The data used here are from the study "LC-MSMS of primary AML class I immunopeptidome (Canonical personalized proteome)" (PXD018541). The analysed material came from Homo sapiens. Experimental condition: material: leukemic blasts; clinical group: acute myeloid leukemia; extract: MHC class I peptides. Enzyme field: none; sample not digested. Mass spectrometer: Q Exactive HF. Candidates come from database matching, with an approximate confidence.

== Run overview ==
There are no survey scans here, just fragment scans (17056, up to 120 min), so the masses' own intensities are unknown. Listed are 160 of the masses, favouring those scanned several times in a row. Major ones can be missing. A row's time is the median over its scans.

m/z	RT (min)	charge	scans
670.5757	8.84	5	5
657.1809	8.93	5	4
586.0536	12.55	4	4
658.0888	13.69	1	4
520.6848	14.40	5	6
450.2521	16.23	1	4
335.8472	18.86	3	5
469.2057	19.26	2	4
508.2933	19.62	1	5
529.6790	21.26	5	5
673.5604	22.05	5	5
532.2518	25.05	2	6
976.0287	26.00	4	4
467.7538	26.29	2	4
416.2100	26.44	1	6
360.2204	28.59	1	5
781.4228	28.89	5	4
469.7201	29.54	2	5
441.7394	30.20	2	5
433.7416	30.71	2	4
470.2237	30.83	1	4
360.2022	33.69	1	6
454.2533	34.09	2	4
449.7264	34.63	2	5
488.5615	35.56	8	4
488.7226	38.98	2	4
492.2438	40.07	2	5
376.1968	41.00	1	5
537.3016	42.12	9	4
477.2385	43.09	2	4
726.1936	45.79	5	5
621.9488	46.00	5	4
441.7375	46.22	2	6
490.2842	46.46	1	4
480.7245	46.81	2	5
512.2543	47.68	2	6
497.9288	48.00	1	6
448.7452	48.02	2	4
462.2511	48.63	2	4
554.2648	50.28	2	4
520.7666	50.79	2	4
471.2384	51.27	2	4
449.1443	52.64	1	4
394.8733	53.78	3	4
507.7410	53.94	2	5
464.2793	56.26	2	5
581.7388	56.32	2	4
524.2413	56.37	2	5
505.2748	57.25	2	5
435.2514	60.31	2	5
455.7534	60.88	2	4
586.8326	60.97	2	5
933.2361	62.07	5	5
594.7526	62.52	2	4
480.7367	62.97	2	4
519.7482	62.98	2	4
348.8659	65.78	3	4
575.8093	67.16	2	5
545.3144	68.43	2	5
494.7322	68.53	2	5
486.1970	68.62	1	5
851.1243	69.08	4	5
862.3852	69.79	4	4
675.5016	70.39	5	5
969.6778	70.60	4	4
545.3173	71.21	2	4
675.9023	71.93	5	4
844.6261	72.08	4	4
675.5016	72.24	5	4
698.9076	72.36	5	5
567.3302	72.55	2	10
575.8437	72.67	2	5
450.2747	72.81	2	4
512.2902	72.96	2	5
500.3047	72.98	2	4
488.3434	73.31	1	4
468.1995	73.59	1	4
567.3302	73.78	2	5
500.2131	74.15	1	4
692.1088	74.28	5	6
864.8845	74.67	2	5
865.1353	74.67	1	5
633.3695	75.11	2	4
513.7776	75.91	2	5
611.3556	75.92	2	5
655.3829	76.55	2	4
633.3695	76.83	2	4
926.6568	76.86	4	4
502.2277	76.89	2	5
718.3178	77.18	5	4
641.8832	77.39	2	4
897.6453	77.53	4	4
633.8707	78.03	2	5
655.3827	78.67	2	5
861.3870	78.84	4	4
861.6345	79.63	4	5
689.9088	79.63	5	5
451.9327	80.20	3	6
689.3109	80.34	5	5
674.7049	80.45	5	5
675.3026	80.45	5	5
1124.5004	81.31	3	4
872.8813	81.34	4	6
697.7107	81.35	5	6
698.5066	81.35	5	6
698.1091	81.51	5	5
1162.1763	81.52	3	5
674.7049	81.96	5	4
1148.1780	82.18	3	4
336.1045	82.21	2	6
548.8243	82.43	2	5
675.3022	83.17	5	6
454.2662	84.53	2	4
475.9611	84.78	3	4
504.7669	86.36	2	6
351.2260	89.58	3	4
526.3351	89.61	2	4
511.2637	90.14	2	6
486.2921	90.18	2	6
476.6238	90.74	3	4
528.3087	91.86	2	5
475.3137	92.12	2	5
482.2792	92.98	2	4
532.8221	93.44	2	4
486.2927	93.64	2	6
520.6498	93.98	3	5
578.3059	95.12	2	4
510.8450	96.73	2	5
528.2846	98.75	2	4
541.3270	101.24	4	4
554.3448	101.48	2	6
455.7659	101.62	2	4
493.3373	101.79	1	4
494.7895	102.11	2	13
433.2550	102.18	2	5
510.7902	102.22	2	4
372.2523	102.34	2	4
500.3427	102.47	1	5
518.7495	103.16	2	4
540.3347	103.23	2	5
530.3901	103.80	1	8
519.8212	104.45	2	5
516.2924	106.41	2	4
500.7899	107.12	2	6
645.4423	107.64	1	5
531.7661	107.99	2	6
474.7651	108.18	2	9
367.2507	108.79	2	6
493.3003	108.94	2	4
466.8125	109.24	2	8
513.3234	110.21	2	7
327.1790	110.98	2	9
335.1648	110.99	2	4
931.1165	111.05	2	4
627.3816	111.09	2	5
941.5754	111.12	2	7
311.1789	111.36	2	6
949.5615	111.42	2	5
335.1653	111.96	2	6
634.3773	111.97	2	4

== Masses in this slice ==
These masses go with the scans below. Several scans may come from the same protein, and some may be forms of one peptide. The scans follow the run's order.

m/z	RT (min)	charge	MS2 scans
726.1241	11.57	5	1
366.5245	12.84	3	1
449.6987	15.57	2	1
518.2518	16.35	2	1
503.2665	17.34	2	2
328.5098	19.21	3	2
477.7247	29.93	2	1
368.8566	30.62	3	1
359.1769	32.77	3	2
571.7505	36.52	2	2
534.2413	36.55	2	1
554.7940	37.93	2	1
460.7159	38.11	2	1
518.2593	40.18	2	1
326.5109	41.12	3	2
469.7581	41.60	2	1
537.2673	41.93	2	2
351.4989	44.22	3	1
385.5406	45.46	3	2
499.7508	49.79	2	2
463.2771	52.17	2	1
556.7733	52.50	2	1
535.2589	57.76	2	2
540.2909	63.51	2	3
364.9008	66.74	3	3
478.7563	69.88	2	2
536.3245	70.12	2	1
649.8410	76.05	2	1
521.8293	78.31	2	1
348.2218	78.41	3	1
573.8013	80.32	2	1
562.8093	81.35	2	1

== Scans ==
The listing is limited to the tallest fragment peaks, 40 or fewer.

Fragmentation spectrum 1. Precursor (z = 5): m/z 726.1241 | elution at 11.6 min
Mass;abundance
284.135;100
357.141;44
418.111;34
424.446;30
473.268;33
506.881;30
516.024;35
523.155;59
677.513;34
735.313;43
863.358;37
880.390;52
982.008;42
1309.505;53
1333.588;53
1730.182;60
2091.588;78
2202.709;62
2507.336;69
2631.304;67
Match: no peptide assigned

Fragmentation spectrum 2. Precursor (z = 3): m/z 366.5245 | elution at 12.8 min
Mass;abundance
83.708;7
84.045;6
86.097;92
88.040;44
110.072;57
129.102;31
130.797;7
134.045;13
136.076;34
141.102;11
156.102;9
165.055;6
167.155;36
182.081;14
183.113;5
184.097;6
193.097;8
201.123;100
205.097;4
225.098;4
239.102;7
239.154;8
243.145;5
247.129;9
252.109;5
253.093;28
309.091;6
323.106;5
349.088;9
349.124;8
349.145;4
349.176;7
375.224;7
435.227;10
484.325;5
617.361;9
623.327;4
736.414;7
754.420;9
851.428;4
Match: DIDHNKKID
Estimated confidence: very high
Matched peaks:
- 86.097: immonium L/I
- 88.040: a_1
- 110.072: immonium H
- 134.045: y_1
- 201.123: a_2
- 225.098: DH-CO internal
- 243.145: NK internal
- 247.129: y_2
- 252.109: HN internal
- 253.093: DH internal
- 375.224: y_3
- 435.227: y_7++
- 484.325: NKKI internal
- 617.361: y_5
- 736.414: y_6-H2O
- 754.420: y_6
- 851.428: b_7

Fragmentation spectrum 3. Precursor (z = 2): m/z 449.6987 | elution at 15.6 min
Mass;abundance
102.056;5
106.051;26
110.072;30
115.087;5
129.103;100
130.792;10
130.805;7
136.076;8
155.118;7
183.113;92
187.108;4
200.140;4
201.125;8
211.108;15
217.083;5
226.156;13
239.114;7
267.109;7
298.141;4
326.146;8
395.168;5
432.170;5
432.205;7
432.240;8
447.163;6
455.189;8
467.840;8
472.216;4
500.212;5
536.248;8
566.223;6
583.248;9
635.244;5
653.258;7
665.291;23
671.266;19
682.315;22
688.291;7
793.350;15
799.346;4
Match: [Gln->pyro-Glu]-QVSTHEQS
Estimated confidence: very high
Matched peaks:
- 102.056: immonium E
- 106.051: y_1
- 110.072: immonium H
- 183.113: a_2
- 187.108: VS internal
- 211.108: b_2
- 217.083: y_2-NH3
- 239.114: TH internal
- 267.109: HE internal
- 298.141: b_3
- 326.146: STH internal
- 395.168: HEQ internal
- 455.189: STHE internal
- 500.212: y_4
- 536.248: b_5
- 583.248: y_5-H2O
- 665.291: b_6
- 671.266: y_6-NH3
- 688.291: y_6
- 793.350: b_7

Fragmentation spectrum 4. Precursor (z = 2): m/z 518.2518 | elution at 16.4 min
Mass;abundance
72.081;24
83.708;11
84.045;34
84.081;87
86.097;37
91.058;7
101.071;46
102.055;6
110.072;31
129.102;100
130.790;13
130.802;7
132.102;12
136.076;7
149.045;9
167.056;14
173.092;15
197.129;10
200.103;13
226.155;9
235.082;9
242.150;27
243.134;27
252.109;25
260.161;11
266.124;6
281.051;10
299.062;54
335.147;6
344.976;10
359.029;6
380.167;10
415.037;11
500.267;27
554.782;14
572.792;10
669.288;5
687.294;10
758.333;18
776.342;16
Match: NHQHSTAQL
Estimated confidence: very high
Matched peaks:
- 84.045: immonium Q-NH3
- 86.097: immonium L/I
- 101.071: immonium Q
- 110.072: immonium H
- 132.102: y_1
- 235.082: b_2-NH3
- 242.150: y_2-H2O
- 243.134: y_2-NH3
- 252.109: b_2
- 260.161: y_2
- 380.167: b_3
- 687.294: b_6-H2O
- 758.333: b_7-H2O
- 776.342: b_7

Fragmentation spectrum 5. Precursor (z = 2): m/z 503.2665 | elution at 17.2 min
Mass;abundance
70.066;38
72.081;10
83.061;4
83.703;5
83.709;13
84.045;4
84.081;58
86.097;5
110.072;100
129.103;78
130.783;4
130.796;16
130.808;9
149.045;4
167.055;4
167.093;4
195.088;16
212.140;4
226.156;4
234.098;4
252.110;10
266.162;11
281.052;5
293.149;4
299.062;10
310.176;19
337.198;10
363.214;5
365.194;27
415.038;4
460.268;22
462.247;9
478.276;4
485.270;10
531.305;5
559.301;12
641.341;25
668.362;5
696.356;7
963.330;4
Match: HGGIPPHKY
Estimated confidence: very high
Matched peaks:
- 70.066: immonium P
- 84.081: immonium K-NH3
- 86.097: immonium L/I
- 110.072: immonium H
- 167.093: a_2
- 195.088: b_2
- 234.098: b_3-H2O
- 252.110: b_3
- 266.162: HK internal
- 293.149: y_2-NH3
- 310.176: y_2
- 337.198: a_4
- 363.214: PHK internal
- 365.194: b_4
- 460.268: PPHK internal
- 462.247: b_5
- 531.305: a_6
- 559.301: b_6
- 641.341: y_5
- 668.362: a_7
- 696.356: b_7

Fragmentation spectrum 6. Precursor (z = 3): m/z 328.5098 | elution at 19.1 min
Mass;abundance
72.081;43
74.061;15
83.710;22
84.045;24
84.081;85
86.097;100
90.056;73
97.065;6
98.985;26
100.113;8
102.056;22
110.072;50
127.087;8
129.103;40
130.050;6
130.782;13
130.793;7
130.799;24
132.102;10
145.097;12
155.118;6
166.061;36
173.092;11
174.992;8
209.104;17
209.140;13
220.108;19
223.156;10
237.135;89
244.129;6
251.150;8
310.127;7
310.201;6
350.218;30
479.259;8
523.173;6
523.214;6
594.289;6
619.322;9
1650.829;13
Match: VHIEDKTAA
Estimated confidence: very high
Matched peaks:
- 72.081: immonium V
- 74.061: immonium T
- 84.045: immonium E-H2O
- 84.081: immonium K-NH3
- 86.097: immonium L/I
- 90.056: y_1
- 102.056: immonium E
- 110.072: immonium H
- 145.097: TA-CO internal
- 173.092: TA internal
- 209.140: a_2
- 223.156: HI-CO internal
- 237.135: b_2
- 244.129: y_3-H2O
- 251.150: HI internal
- 350.218: b_3
- 479.259: b_4
- 594.289: b_5

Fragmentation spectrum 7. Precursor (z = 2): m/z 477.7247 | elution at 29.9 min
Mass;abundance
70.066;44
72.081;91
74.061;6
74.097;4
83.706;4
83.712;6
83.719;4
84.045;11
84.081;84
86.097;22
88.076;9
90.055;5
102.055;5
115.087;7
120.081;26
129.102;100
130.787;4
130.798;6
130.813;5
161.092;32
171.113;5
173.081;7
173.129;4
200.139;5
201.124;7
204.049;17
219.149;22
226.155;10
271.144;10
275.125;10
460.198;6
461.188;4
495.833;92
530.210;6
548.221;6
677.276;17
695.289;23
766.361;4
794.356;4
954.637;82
Match: HHDASFVAA
Estimated confidence: very high
Matched peaks:
- 72.081: immonium V
- 90.055: y_1
- 120.081: immonium F
- 161.092: y_2
- 275.125: b_2
- 461.188: b_4
- 530.210: b_5-H2O
- 548.221: b_5
- 677.276: b_6-H2O
- 695.289: b_6
- 766.361: a_7
- 794.356: b_7

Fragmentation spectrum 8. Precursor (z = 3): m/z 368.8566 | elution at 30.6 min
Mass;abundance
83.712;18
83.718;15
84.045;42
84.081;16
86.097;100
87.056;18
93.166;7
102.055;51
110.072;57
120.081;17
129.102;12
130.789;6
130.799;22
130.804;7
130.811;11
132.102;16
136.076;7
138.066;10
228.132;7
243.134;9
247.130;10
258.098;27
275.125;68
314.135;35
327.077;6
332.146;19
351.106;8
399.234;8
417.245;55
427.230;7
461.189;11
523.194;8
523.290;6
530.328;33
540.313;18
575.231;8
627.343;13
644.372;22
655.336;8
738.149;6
Match: HHGENLREL
Estimated confidence: very high
Matched peaks:
- 84.045: immonium E-H2O
- 86.097: immonium L/I
- 87.056: immonium N
- 102.055: immonium E
- 110.072: immonium H
- 132.102: y_1
- 138.066: b_2++
- 228.132: NL internal
- 243.134: y_2-H2O
- 247.130: a_2
- 275.125: b_2
- 314.135: b_3-H2O
- 332.146: b_3
- 399.234: y_3-H2O
- 417.245: y_3
- 461.189: b_4
- 530.328: y_4
- 575.231: b_5
- 627.343: y_5-NH3
- 644.372: y_5

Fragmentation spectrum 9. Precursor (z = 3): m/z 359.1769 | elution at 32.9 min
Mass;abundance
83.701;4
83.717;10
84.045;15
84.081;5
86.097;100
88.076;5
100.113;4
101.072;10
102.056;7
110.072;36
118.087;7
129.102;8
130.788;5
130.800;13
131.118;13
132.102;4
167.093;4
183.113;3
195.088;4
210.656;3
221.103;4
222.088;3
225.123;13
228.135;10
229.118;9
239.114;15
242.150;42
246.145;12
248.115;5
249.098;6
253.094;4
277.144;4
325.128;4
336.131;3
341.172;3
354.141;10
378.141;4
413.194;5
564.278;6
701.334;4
Match: THDPLHQEV
Estimated confidence: very high
Matched peaks:
- 84.045: immonium E-H2O
- 86.097: immonium L/I
- 101.072: immonium Q
- 102.056: immonium E
- 110.072: immonium H
- 118.087: y_1
- 221.103: b_2-H2O
- 229.118: y_2-H2O
- 239.114: b_2
- 248.115: y_4-NH3++
- 253.094: HD internal
- 336.131: b_3-H2O
- 354.141: b_3
- 564.278: b_5
- 701.334: b_6

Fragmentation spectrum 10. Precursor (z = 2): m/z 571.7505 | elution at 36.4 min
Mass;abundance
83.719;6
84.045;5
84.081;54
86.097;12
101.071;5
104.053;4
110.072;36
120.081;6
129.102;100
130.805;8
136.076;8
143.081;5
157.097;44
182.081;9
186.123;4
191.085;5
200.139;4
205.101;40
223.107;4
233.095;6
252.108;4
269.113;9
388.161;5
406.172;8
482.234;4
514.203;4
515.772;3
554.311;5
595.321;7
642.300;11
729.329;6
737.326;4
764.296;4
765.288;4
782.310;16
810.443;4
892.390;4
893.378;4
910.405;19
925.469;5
Match: TMKDFNHSY
Estimated confidence: very high
Matched peaks:
- 84.081: immonium K-NH3
- 104.053: immonium M
- 110.072: immonium H
- 120.081: immonium F
- 136.076: immonium Y
- 182.081: y_1
- 205.101: a_2
- 233.095: b_2
- 269.113: y_2
- 388.161: y_3-H2O
- 406.172: y_3
- 514.203: DFNH internal
- 737.326: b_6
- 764.296: y_6-H2O
- 765.288: y_6-NH3
- 782.310: y_6
- 892.390: y_7-H2O
- 893.378: y_7-NH3
- 910.405: y_7

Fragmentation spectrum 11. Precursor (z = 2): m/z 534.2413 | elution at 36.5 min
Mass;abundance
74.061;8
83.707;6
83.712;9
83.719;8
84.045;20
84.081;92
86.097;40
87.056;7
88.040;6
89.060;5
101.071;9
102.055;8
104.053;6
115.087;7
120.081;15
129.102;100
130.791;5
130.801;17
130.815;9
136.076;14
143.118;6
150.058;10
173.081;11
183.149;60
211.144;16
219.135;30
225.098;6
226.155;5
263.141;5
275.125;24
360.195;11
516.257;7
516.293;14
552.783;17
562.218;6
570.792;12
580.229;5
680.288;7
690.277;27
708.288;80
Match: HHSMSQPIM
Estimated confidence: very high
Matched peaks:
- 84.045: immonium Q-NH3
- 86.097: immonium L/I
- 101.071: immonium Q
- 104.053: immonium M
- 150.058: y_1
- 263.141: y_2
- 275.125: b_2
- 360.195: y_3
- 562.218: b_5-H2O
- 580.229: b_5
- 680.288: a_6
- 690.277: b_6-H2O
- 708.288: b_6

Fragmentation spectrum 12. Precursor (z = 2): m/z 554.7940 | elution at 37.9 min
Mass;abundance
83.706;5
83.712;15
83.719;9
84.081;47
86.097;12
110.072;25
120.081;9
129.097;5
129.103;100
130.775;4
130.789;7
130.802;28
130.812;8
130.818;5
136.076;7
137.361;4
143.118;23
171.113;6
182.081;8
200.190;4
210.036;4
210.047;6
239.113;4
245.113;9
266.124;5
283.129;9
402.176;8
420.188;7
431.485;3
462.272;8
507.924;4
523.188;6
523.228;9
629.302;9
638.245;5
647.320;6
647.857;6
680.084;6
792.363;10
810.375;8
Match: GLKYVQHTY
Estimated confidence: very high
Matched peaks:
- 84.081: immonium K-NH3
- 86.097: immonium L/I
- 110.072: immonium H
- 136.076: immonium Y
- 143.118: a_2
- 171.113: b_2
- 182.081: y_1
- 283.129: y_2
- 402.176: y_3-H2O
- 420.188: y_3
- 462.272: b_4
- 629.302: y_5-H2O
- 647.320: y_5
- 792.363: y_6-H2O
- 810.375: y_6

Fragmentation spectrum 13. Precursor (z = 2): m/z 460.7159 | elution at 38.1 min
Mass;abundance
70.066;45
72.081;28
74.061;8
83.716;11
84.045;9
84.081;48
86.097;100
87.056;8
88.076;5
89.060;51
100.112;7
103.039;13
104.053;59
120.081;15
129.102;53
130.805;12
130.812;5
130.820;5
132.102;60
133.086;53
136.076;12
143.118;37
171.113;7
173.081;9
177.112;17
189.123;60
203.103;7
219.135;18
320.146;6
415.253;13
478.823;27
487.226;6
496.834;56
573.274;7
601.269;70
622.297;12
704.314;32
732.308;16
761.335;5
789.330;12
Match: TRDNNMGL
Estimated confidence: very high
Matched peaks:
- 74.061: a_1
- 86.097: immonium L/I
- 87.056: immonium N
- 104.053: immonium M
- 132.102: y_1
- 171.113: y_2-H2O
- 189.123: y_2
- 487.226: b_4
- 573.274: a_5
- 601.269: b_5
- 704.314: a_6
- 732.308: b_6
- 761.335: a_7
- 789.330: b_7

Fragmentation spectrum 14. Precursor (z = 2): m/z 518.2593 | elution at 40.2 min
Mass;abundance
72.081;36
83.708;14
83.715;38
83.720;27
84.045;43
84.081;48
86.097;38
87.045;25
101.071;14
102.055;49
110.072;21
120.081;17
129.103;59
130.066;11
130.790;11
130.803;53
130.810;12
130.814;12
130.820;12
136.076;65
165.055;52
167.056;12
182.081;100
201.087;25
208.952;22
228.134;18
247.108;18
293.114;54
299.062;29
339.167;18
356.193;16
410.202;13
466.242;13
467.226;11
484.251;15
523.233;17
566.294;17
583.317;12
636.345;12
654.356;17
Match: QVQQVAAEY
Estimated confidence: very high
Matched peaks:
- 72.081: immonium V
- 84.045: immonium E-H2O
- 101.071: a_1
- 102.055: immonium E
- 136.076: immonium Y
- 182.081: y_1
- 228.134: b_2
- 293.114: y_2-H2O
- 339.167: b_3-NH3
- 356.193: b_3
- 466.242: b_4-H2O
- 467.226: b_4-NH3
- 484.251: b_4
- 566.294: b_5-NH3
- 583.317: b_5
- 636.345: b_6-H2O
- 654.356: b_6

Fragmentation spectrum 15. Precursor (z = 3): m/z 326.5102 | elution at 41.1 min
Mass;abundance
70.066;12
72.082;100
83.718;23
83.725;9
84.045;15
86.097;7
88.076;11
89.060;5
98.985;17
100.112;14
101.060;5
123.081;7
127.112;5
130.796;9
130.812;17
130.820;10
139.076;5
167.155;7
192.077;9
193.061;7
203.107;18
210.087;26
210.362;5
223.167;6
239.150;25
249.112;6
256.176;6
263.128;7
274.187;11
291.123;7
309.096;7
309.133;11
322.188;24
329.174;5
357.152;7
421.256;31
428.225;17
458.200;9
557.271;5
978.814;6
Match: VRDGEVRF
Estimated confidence: very high
Matched peaks:
- 72.082: immonium V
- 84.045: immonium E-H2O
- 239.150: b_2-NH3
- 256.176: b_2
- 322.188: y_2
- 421.256: y_3
- 428.225: b_4
- 458.200: RDGE internal
- 557.271: b_5

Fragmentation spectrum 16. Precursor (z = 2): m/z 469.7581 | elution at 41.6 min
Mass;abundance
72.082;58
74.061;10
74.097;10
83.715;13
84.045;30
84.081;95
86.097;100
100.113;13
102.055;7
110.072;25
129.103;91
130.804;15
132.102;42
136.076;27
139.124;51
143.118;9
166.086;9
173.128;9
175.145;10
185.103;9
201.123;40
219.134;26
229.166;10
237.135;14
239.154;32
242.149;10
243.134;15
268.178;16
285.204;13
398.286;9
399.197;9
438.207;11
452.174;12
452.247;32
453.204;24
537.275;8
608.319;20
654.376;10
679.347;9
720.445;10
Match: VHNSVAAQL
Estimated confidence: very high
Matched peaks:
- 72.082: immonium V
- 84.045: immonium Q-NH3
- 86.097: immonium L/I
- 110.072: immonium H
- 132.102: y_1
- 237.135: b_2
- 242.149: y_2-H2O
- 243.134: y_2-NH3
- 438.207: b_4
- 537.275: b_5
- 608.319: b_6
- 679.347: b_7

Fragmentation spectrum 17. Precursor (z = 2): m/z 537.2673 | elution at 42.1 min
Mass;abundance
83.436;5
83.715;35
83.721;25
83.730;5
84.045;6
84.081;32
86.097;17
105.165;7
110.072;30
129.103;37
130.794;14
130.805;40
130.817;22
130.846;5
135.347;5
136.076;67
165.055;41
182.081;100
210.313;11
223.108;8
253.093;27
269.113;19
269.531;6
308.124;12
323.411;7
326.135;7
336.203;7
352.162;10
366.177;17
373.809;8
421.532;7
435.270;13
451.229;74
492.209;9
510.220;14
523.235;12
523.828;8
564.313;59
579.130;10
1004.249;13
Match: VVHDIPSGSY
Estimated confidence: very high
Matched peaks:
- 86.097: immonium L/I
- 110.072: immonium H
- 136.076: immonium Y
- 182.081: y_1
- 253.093: HD internal
- 269.113: y_2
- 308.124: y_3-H2O
- 326.135: y_3
- 336.203: b_3
- 352.162: VHD internal
- 366.177: HDI internal
- 451.229: b_4
- 492.209: y_5-H2O
- 510.220: y_5
- 564.313: b_5

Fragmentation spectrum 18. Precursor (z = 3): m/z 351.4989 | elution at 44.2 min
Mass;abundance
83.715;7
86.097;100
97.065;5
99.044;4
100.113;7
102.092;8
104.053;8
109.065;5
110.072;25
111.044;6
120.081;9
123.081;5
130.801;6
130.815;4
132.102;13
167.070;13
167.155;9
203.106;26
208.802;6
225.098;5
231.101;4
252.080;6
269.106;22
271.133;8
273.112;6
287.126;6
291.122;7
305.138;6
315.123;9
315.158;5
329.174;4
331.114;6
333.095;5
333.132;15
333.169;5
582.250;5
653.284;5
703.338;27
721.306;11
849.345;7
Match: MHIDSHEAL
Estimated confidence: high
Matched peaks:
- 86.097: immonium L/I
- 104.053: immonium M
- 110.072: immonium H
- 132.102: y_1
- 225.098: SH internal
- 269.106: b_2
- 653.284: y_6-H2O
- 721.306: b_6

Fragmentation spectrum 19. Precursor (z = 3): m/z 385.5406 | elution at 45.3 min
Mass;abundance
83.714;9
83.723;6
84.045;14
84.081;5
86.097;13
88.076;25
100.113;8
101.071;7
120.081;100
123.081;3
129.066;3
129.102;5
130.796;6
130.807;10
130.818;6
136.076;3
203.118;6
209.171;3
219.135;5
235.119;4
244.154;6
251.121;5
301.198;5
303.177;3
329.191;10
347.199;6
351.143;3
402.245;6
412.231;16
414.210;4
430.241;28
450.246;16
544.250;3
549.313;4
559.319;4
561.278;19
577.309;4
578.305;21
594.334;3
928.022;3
Match: RTATFQQRF
Estimated confidence: very high
Matched peaks:
- 84.045: immonium Q-NH3
- 101.071: immonium Q
- 120.081: immonium F
- 301.198: a_3
- 329.191: b_3
- 402.245: a_4
- 412.231: b_4-H2O
- 430.241: b_4
- 450.246: y_3
- 549.313: a_5
- 561.278: y_4-NH3
- 577.309: b_5
- 578.305: y_4

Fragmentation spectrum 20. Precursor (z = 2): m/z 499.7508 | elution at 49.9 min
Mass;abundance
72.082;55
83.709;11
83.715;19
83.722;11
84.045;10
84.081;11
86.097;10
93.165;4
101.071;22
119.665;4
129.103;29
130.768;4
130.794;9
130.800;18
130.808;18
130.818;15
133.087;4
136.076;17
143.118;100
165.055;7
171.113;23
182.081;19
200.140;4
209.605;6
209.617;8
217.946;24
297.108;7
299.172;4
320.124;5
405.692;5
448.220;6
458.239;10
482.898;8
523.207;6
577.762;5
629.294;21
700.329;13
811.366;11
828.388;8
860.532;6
Match: AVQAKFGDY
Estimated confidence: very high
Matched peaks:
- 72.082: immonium V
- 84.045: immonium Q-NH3
- 84.081: immonium K-NH3
- 101.071: immonium Q
- 136.076: immonium Y
- 143.118: a_2
- 171.113: b_2
- 182.081: y_1
- 200.140: AK internal
- 297.108: y_2
- 299.172: b_3
- 320.124: FGD internal
- 405.692: y_7-H2O++
- 448.220: KFGD internal
- 629.294: y_5
- 700.329: y_6
- 811.366: y_7-NH3
- 828.388: y_7

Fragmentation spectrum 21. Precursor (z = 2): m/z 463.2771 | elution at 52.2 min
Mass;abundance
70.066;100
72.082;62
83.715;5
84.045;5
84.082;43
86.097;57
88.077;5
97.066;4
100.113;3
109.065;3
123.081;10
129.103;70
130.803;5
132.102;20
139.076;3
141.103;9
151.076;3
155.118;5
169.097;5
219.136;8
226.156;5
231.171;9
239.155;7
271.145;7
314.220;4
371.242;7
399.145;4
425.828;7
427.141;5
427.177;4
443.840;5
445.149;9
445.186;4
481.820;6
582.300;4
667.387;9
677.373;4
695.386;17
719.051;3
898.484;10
Match: KHSASALVL
Estimated confidence: high
Matched peaks:
- 72.082: immonium V
- 84.082: immonium K-NH3
- 86.097: immonium L/I
- 132.102: y_1
- 231.171: y_2
- 582.300: b_6
- 667.387: a_7
- 677.373: b_7-H2O
- 695.386: b_7

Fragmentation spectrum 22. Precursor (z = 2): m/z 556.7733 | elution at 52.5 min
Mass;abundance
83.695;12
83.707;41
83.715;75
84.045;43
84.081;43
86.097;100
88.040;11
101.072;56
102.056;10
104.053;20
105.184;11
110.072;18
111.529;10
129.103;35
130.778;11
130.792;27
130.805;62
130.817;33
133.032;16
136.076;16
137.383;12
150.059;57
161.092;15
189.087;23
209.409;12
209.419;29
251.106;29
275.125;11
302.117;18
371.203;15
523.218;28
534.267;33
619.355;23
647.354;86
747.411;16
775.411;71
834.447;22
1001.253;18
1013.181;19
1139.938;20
Match: VRDYIQSTM
Estimated confidence: very high
Matched peaks:
- 84.045: immonium Q-NH3
- 86.097: immonium L/I
- 88.040: immonium D
- 101.072: immonium Q
- 104.053: immonium M
- 136.076: immonium Y
- 150.059: y_1
- 251.106: y_2
- 371.203: b_3
- 534.267: b_4
- 619.355: a_5
- 647.354: b_5
- 747.411: a_6
- 775.411: b_6

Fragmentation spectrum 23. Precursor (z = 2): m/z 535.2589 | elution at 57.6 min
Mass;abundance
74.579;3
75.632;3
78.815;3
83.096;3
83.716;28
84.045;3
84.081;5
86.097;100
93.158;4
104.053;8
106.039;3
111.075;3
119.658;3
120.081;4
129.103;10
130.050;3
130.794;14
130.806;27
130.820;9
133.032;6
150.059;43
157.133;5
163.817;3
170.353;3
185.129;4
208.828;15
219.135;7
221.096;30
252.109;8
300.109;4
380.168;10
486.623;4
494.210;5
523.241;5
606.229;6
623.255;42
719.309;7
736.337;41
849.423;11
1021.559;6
Match: NHQNEIIAM
Estimated confidence: very high
Matched peaks:
- 84.045: immonium E-H2O
- 86.097: immonium L/I
- 104.053: immonium M
- 150.059: y_1
- 157.133: IA-CO internal
- 185.129: IA internal
- 221.096: y_2
- 252.109: b_2
- 380.168: b_3
- 494.210: b_4
- 606.229: b_5-NH3
- 623.255: b_5
- 719.309: b_6-NH3
- 736.337: b_6
- 849.423: b_7

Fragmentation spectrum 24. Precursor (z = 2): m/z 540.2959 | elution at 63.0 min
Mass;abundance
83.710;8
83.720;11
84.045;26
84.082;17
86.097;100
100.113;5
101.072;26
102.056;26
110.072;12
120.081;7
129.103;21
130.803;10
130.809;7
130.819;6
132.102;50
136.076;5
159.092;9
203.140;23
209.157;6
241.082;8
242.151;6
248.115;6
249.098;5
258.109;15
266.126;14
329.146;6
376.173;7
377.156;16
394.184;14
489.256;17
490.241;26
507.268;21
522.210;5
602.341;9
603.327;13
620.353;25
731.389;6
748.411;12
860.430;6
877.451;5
Match: QHQLIQEAL
Estimated confidence: very high
Matched peaks:
- 84.045: immonium E-H2O
- 86.097: immonium L/I
- 101.072: a_1
- 102.056: immonium E
- 110.072: immonium H
- 132.102: y_1
- 203.140: y_2
- 242.151: QL internal
- 248.115: b_2-H2O
- 249.098: b_2-NH3
- 258.109: QE internal
- 266.126: b_2
- 329.146: QEA internal
- 376.173: b_3-H2O
- 377.156: b_3-NH3
- 394.184: b_3
- 489.256: b_4-H2O
- 490.241: b_4-NH3
- 507.268: b_4
- 602.341: b_5-H2O
- 603.327: b_5-NH3
- 620.353: b_5
- 731.389: b_6-NH3
- 748.411: b_6
- 860.430: b_7-NH3
- 877.451: b_7

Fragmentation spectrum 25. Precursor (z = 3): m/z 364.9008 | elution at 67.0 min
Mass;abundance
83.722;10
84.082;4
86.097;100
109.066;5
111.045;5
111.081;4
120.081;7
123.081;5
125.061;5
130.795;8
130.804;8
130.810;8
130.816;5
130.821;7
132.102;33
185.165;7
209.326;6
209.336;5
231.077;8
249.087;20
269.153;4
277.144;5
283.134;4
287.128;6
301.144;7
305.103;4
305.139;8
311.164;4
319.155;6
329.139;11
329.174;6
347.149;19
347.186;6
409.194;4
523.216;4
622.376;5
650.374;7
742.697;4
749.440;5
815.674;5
Match: RHDKIVIVL
Estimated confidence: very high
Matched peaks:
- 84.082: immonium K-NH3
- 86.097: immonium L/I
- 132.102: y_1
- 269.153: b_4++
- 277.144: b_2-NH3
- 409.194: b_3
- 622.376: a_5
- 650.374: b_5
- 749.440: b_6

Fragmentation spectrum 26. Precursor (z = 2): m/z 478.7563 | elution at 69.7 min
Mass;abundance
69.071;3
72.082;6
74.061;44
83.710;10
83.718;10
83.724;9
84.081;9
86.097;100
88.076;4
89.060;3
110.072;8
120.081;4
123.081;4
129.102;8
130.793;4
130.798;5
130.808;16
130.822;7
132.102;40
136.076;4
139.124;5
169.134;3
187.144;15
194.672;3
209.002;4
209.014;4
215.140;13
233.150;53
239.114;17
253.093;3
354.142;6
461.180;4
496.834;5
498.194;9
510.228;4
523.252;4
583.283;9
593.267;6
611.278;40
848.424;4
Match: THDSGLITI
Estimated confidence: very high
Matched peaks:
- 74.061: a_1
- 86.097: immonium L/I
- 110.072: immonium H
- 132.102: y_1
- 215.140: y_2-H2O
- 233.150: y_2
- 239.114: b_2
- 253.093: HD internal
- 354.142: b_3
- 498.194: b_5
- 583.283: a_6
- 593.267: b_6-H2O
- 611.278: b_6

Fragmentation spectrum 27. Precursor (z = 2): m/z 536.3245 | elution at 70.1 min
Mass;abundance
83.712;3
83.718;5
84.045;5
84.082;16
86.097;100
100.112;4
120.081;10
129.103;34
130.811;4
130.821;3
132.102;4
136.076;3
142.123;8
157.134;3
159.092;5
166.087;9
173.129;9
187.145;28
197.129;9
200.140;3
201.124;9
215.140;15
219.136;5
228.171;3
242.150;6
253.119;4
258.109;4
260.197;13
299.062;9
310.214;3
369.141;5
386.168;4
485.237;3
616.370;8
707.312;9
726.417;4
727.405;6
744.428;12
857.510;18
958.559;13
Match: ITLQEQVKL
Estimated confidence: very high
Matched peaks:
- 84.045: immonium E-H2O
- 84.082: immonium K-NH3
- 86.097: immonium L/I
- 132.102: y_1
- 187.145: a_2
- 197.129: b_2-H2O
- 215.140: b_2
- 228.171: VK internal
- 242.150: LQ internal
- 258.109: QE internal
- 260.197: y_2
- 310.214: b_3-H2O
- 386.168: QEQ internal
- 485.237: QEQV internal
- 616.370: y_5
- 726.417: y_6-H2O
- 727.405: y_6-NH3
- 744.428: y_6
- 857.510: y_7
- 958.559: y_8

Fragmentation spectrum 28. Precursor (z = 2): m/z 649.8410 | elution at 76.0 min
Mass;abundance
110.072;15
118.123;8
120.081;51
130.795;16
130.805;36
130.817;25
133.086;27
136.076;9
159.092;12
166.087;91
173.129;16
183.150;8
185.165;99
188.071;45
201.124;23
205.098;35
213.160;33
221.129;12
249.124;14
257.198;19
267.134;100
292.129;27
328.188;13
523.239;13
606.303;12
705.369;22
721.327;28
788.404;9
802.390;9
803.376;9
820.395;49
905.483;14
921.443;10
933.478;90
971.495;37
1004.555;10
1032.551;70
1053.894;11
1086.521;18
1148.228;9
Match: LVDPNHSGLVTF
Estimated confidence: very high
Matched peaks:
- 110.072: immonium H
- 120.081: immonium F
- 166.087: y_1
- 173.129: VT-CO internal
- 185.165: a_2
- 201.124: VT internal
- 213.160: b_2
- 249.124: y_2-H2O
- 267.134: y_2
- 328.188: b_3
- 606.303: PNHSGL internal
- 802.390: b_8-H2O
- 803.376: b_8-NH3
- 820.395: b_8
- 905.483: a_9
- 933.478: b_9
- 971.495: y_9
- 1004.555: a_10
- 1032.551: b_10
- 1086.521: y_10

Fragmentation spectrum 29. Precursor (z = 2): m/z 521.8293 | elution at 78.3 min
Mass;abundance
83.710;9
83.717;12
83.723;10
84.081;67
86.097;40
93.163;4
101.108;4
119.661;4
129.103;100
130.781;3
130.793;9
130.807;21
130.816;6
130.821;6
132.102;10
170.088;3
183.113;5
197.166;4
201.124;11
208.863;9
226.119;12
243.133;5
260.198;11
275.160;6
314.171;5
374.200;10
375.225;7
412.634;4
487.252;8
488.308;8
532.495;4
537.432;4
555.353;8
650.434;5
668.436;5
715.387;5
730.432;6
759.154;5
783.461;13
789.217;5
Match: KALEILDKI
Estimated confidence: very high
Matched peaks:
- 84.081: immonium K-NH3
- 86.097: immonium L/I
- 101.108: a_1
- 132.102: y_1
- 183.113: b_2-NH3
- 260.198: y_2
- 314.171: ALE internal
- 375.225: y_3
- 488.308: y_4
- 555.353: b_5
- 668.436: b_6
- 730.432: y_6
- 783.461: b_7

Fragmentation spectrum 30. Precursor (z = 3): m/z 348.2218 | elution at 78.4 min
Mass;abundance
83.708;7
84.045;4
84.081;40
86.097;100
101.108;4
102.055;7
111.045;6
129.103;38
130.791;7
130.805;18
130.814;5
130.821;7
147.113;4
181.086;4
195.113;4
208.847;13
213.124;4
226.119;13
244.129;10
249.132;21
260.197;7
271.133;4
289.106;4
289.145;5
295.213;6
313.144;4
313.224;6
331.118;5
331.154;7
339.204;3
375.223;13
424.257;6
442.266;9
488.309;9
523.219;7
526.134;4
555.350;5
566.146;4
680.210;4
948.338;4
Same neutral mass as scan 29, at another charge and at about the same time. Recurring here: that scan's b_5, y_2, y_3 and y_4.
Match: KALEILDKI
Estimated confidence: very high
Matched peaks:
- 84.045: immonium E-H2O
- 84.081: immonium K-NH3
- 86.097: immonium L/I
- 101.108: a_1
- 102.055: immonium E
- 213.124: b_4-NH3++
- 260.197: y_2
- 295.213: b_3-H2O
- 313.224: b_3
- 375.223: y_3
- 424.257: b_4-H2O
- 442.266: b_4
- 488.309: y_4
- 555.350: b_5

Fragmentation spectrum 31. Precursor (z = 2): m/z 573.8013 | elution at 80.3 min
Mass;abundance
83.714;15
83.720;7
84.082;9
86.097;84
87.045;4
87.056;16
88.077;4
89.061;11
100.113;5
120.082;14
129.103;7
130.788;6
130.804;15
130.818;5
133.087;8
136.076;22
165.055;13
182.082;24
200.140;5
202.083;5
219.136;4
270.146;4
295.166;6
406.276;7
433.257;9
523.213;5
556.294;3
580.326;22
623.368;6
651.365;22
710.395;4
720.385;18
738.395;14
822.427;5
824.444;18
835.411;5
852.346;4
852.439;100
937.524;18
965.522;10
Match: RYIFASNLY
Estimated confidence: very high
Matched peaks:
- 86.097: immonium L/I
- 87.056: immonium N
- 120.082: immonium F
- 136.076: immonium Y
- 182.082: y_1
- 202.083: SN internal
- 295.166: y_2
- 433.257: b_3
- 580.326: b_4
- 623.368: a_5
- 651.365: b_5
- 720.385: b_6-H2O
- 738.395: b_6
- 824.444: a_7
- 835.411: b_7-NH3
- 852.439: b_7
- 937.524: a_8
- 965.522: b_8

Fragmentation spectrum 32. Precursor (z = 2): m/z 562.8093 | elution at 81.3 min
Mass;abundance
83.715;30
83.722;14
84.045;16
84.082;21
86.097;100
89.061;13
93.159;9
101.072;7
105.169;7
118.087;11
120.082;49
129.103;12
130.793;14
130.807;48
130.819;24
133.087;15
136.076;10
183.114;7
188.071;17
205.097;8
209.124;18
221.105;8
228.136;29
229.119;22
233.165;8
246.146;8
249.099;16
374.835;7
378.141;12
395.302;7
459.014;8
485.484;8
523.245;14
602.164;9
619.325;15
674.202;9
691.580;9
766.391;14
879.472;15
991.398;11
Match: [Gln->pyro-Glu]-QHEKLFIQV
Estimated confidence: very high
Matched peaks:
- 84.045: a_1
- 84.082: immonium K-NH3
- 86.097: immonium L/I
- 101.072: immonium Q
- 118.087: y_1
- 120.082: immonium F
- 221.105: a_2
- 228.136: y_2-H2O
- 229.119: y_2-NH3
- 246.146: y_2
- 249.099: b_2
- 378.141: b_3
- 619.325: b_5
- 766.391: b_6
- 879.472: b_7

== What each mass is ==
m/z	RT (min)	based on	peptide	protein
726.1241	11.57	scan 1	unassigned	-
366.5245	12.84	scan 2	DIDHNKKID	FLG, a contaminant
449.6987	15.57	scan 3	[Gln->pyro-Glu]-QVSTHEQS	FLG, a contaminant
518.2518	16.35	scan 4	NHQHSTAQL	ZBTB1
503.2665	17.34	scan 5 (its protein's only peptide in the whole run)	HGGIPPHKY	USP20 (rests on one peptide)
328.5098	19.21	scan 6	VHIEDKTAA	RBM4 (or a close relative)
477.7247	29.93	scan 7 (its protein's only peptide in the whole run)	HHDASFVAA	SEMA4A (rests on one peptide)
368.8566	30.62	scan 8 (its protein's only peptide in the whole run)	HHGENLREL	SUN1 (rests on one peptide)
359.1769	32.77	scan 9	THDPLHQEV	RNF38
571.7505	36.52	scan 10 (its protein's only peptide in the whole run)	TMKDFNHSY	TMEM50A (rests on one peptide)
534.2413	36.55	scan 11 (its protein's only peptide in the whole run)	HHSMSQPIM	PUM2 (rests on one peptide)
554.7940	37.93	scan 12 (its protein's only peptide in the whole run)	GLKYVQHTY	ARHGDIB (rests on one peptide)
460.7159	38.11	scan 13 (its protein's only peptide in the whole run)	TRDNNMGL	COPS3 (rests on one peptide)
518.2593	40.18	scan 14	QVQQVAAEY	DDX5
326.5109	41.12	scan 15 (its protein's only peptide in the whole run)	VRDGEVRF	SDF2 (rests on one peptide)
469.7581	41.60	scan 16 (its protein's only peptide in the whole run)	VHNSVAAQL	ZCCHC3 (rests on one peptide)
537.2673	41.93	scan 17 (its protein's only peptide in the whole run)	VVHDIPSGSY	EMC7 (rests on one peptide)
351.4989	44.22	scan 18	MHIDSHEAL	HTT
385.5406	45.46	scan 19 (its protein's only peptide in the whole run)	RTATFQQRF	POLDIP3 (rests on one peptide)
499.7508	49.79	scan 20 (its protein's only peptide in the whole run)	AVQAKFGDY	EZR (rests on one peptide)
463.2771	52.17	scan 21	KHSASALVL	TRPC4AP
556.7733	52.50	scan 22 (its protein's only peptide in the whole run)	VRDYIQSTM	TP53RK (rests on one peptide)
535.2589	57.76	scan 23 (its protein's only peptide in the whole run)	NHQNEIIAM	POLA1 (rests on one peptide)
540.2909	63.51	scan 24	QHQLIQEAL	ACTN4
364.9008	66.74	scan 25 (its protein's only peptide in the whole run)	RHDKIVIVL	WDR45 (rests on one peptide)
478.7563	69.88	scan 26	THDSGLITI	DBF4
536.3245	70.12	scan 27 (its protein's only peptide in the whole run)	ITLQEQVKL	PIK3AP1 (rests on one peptide)
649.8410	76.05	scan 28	LVDPNHSGLVTF	ACTN4
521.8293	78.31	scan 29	KALEILDKI	GBP4
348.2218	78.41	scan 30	KALEILDKI	GBP4
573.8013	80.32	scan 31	RYIFASNLY	DCK
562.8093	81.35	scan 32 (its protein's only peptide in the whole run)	[Gln->pyro-Glu]-QHEKLFIQV	PALB2 (rests on one peptide)

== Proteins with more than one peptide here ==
- Scans 2 and 3: 2 peptides of Filaggrin (FLG, P20930), a common contaminant. These scans cover residues 62-70 and 1120-1127 of its 4061 residues.
- Scans 24 and 28: 2 peptides of Alpha-actinin-4 (ACTN4, O43707). These scans cover residues 710-718 and 817-828 of its 911 residues.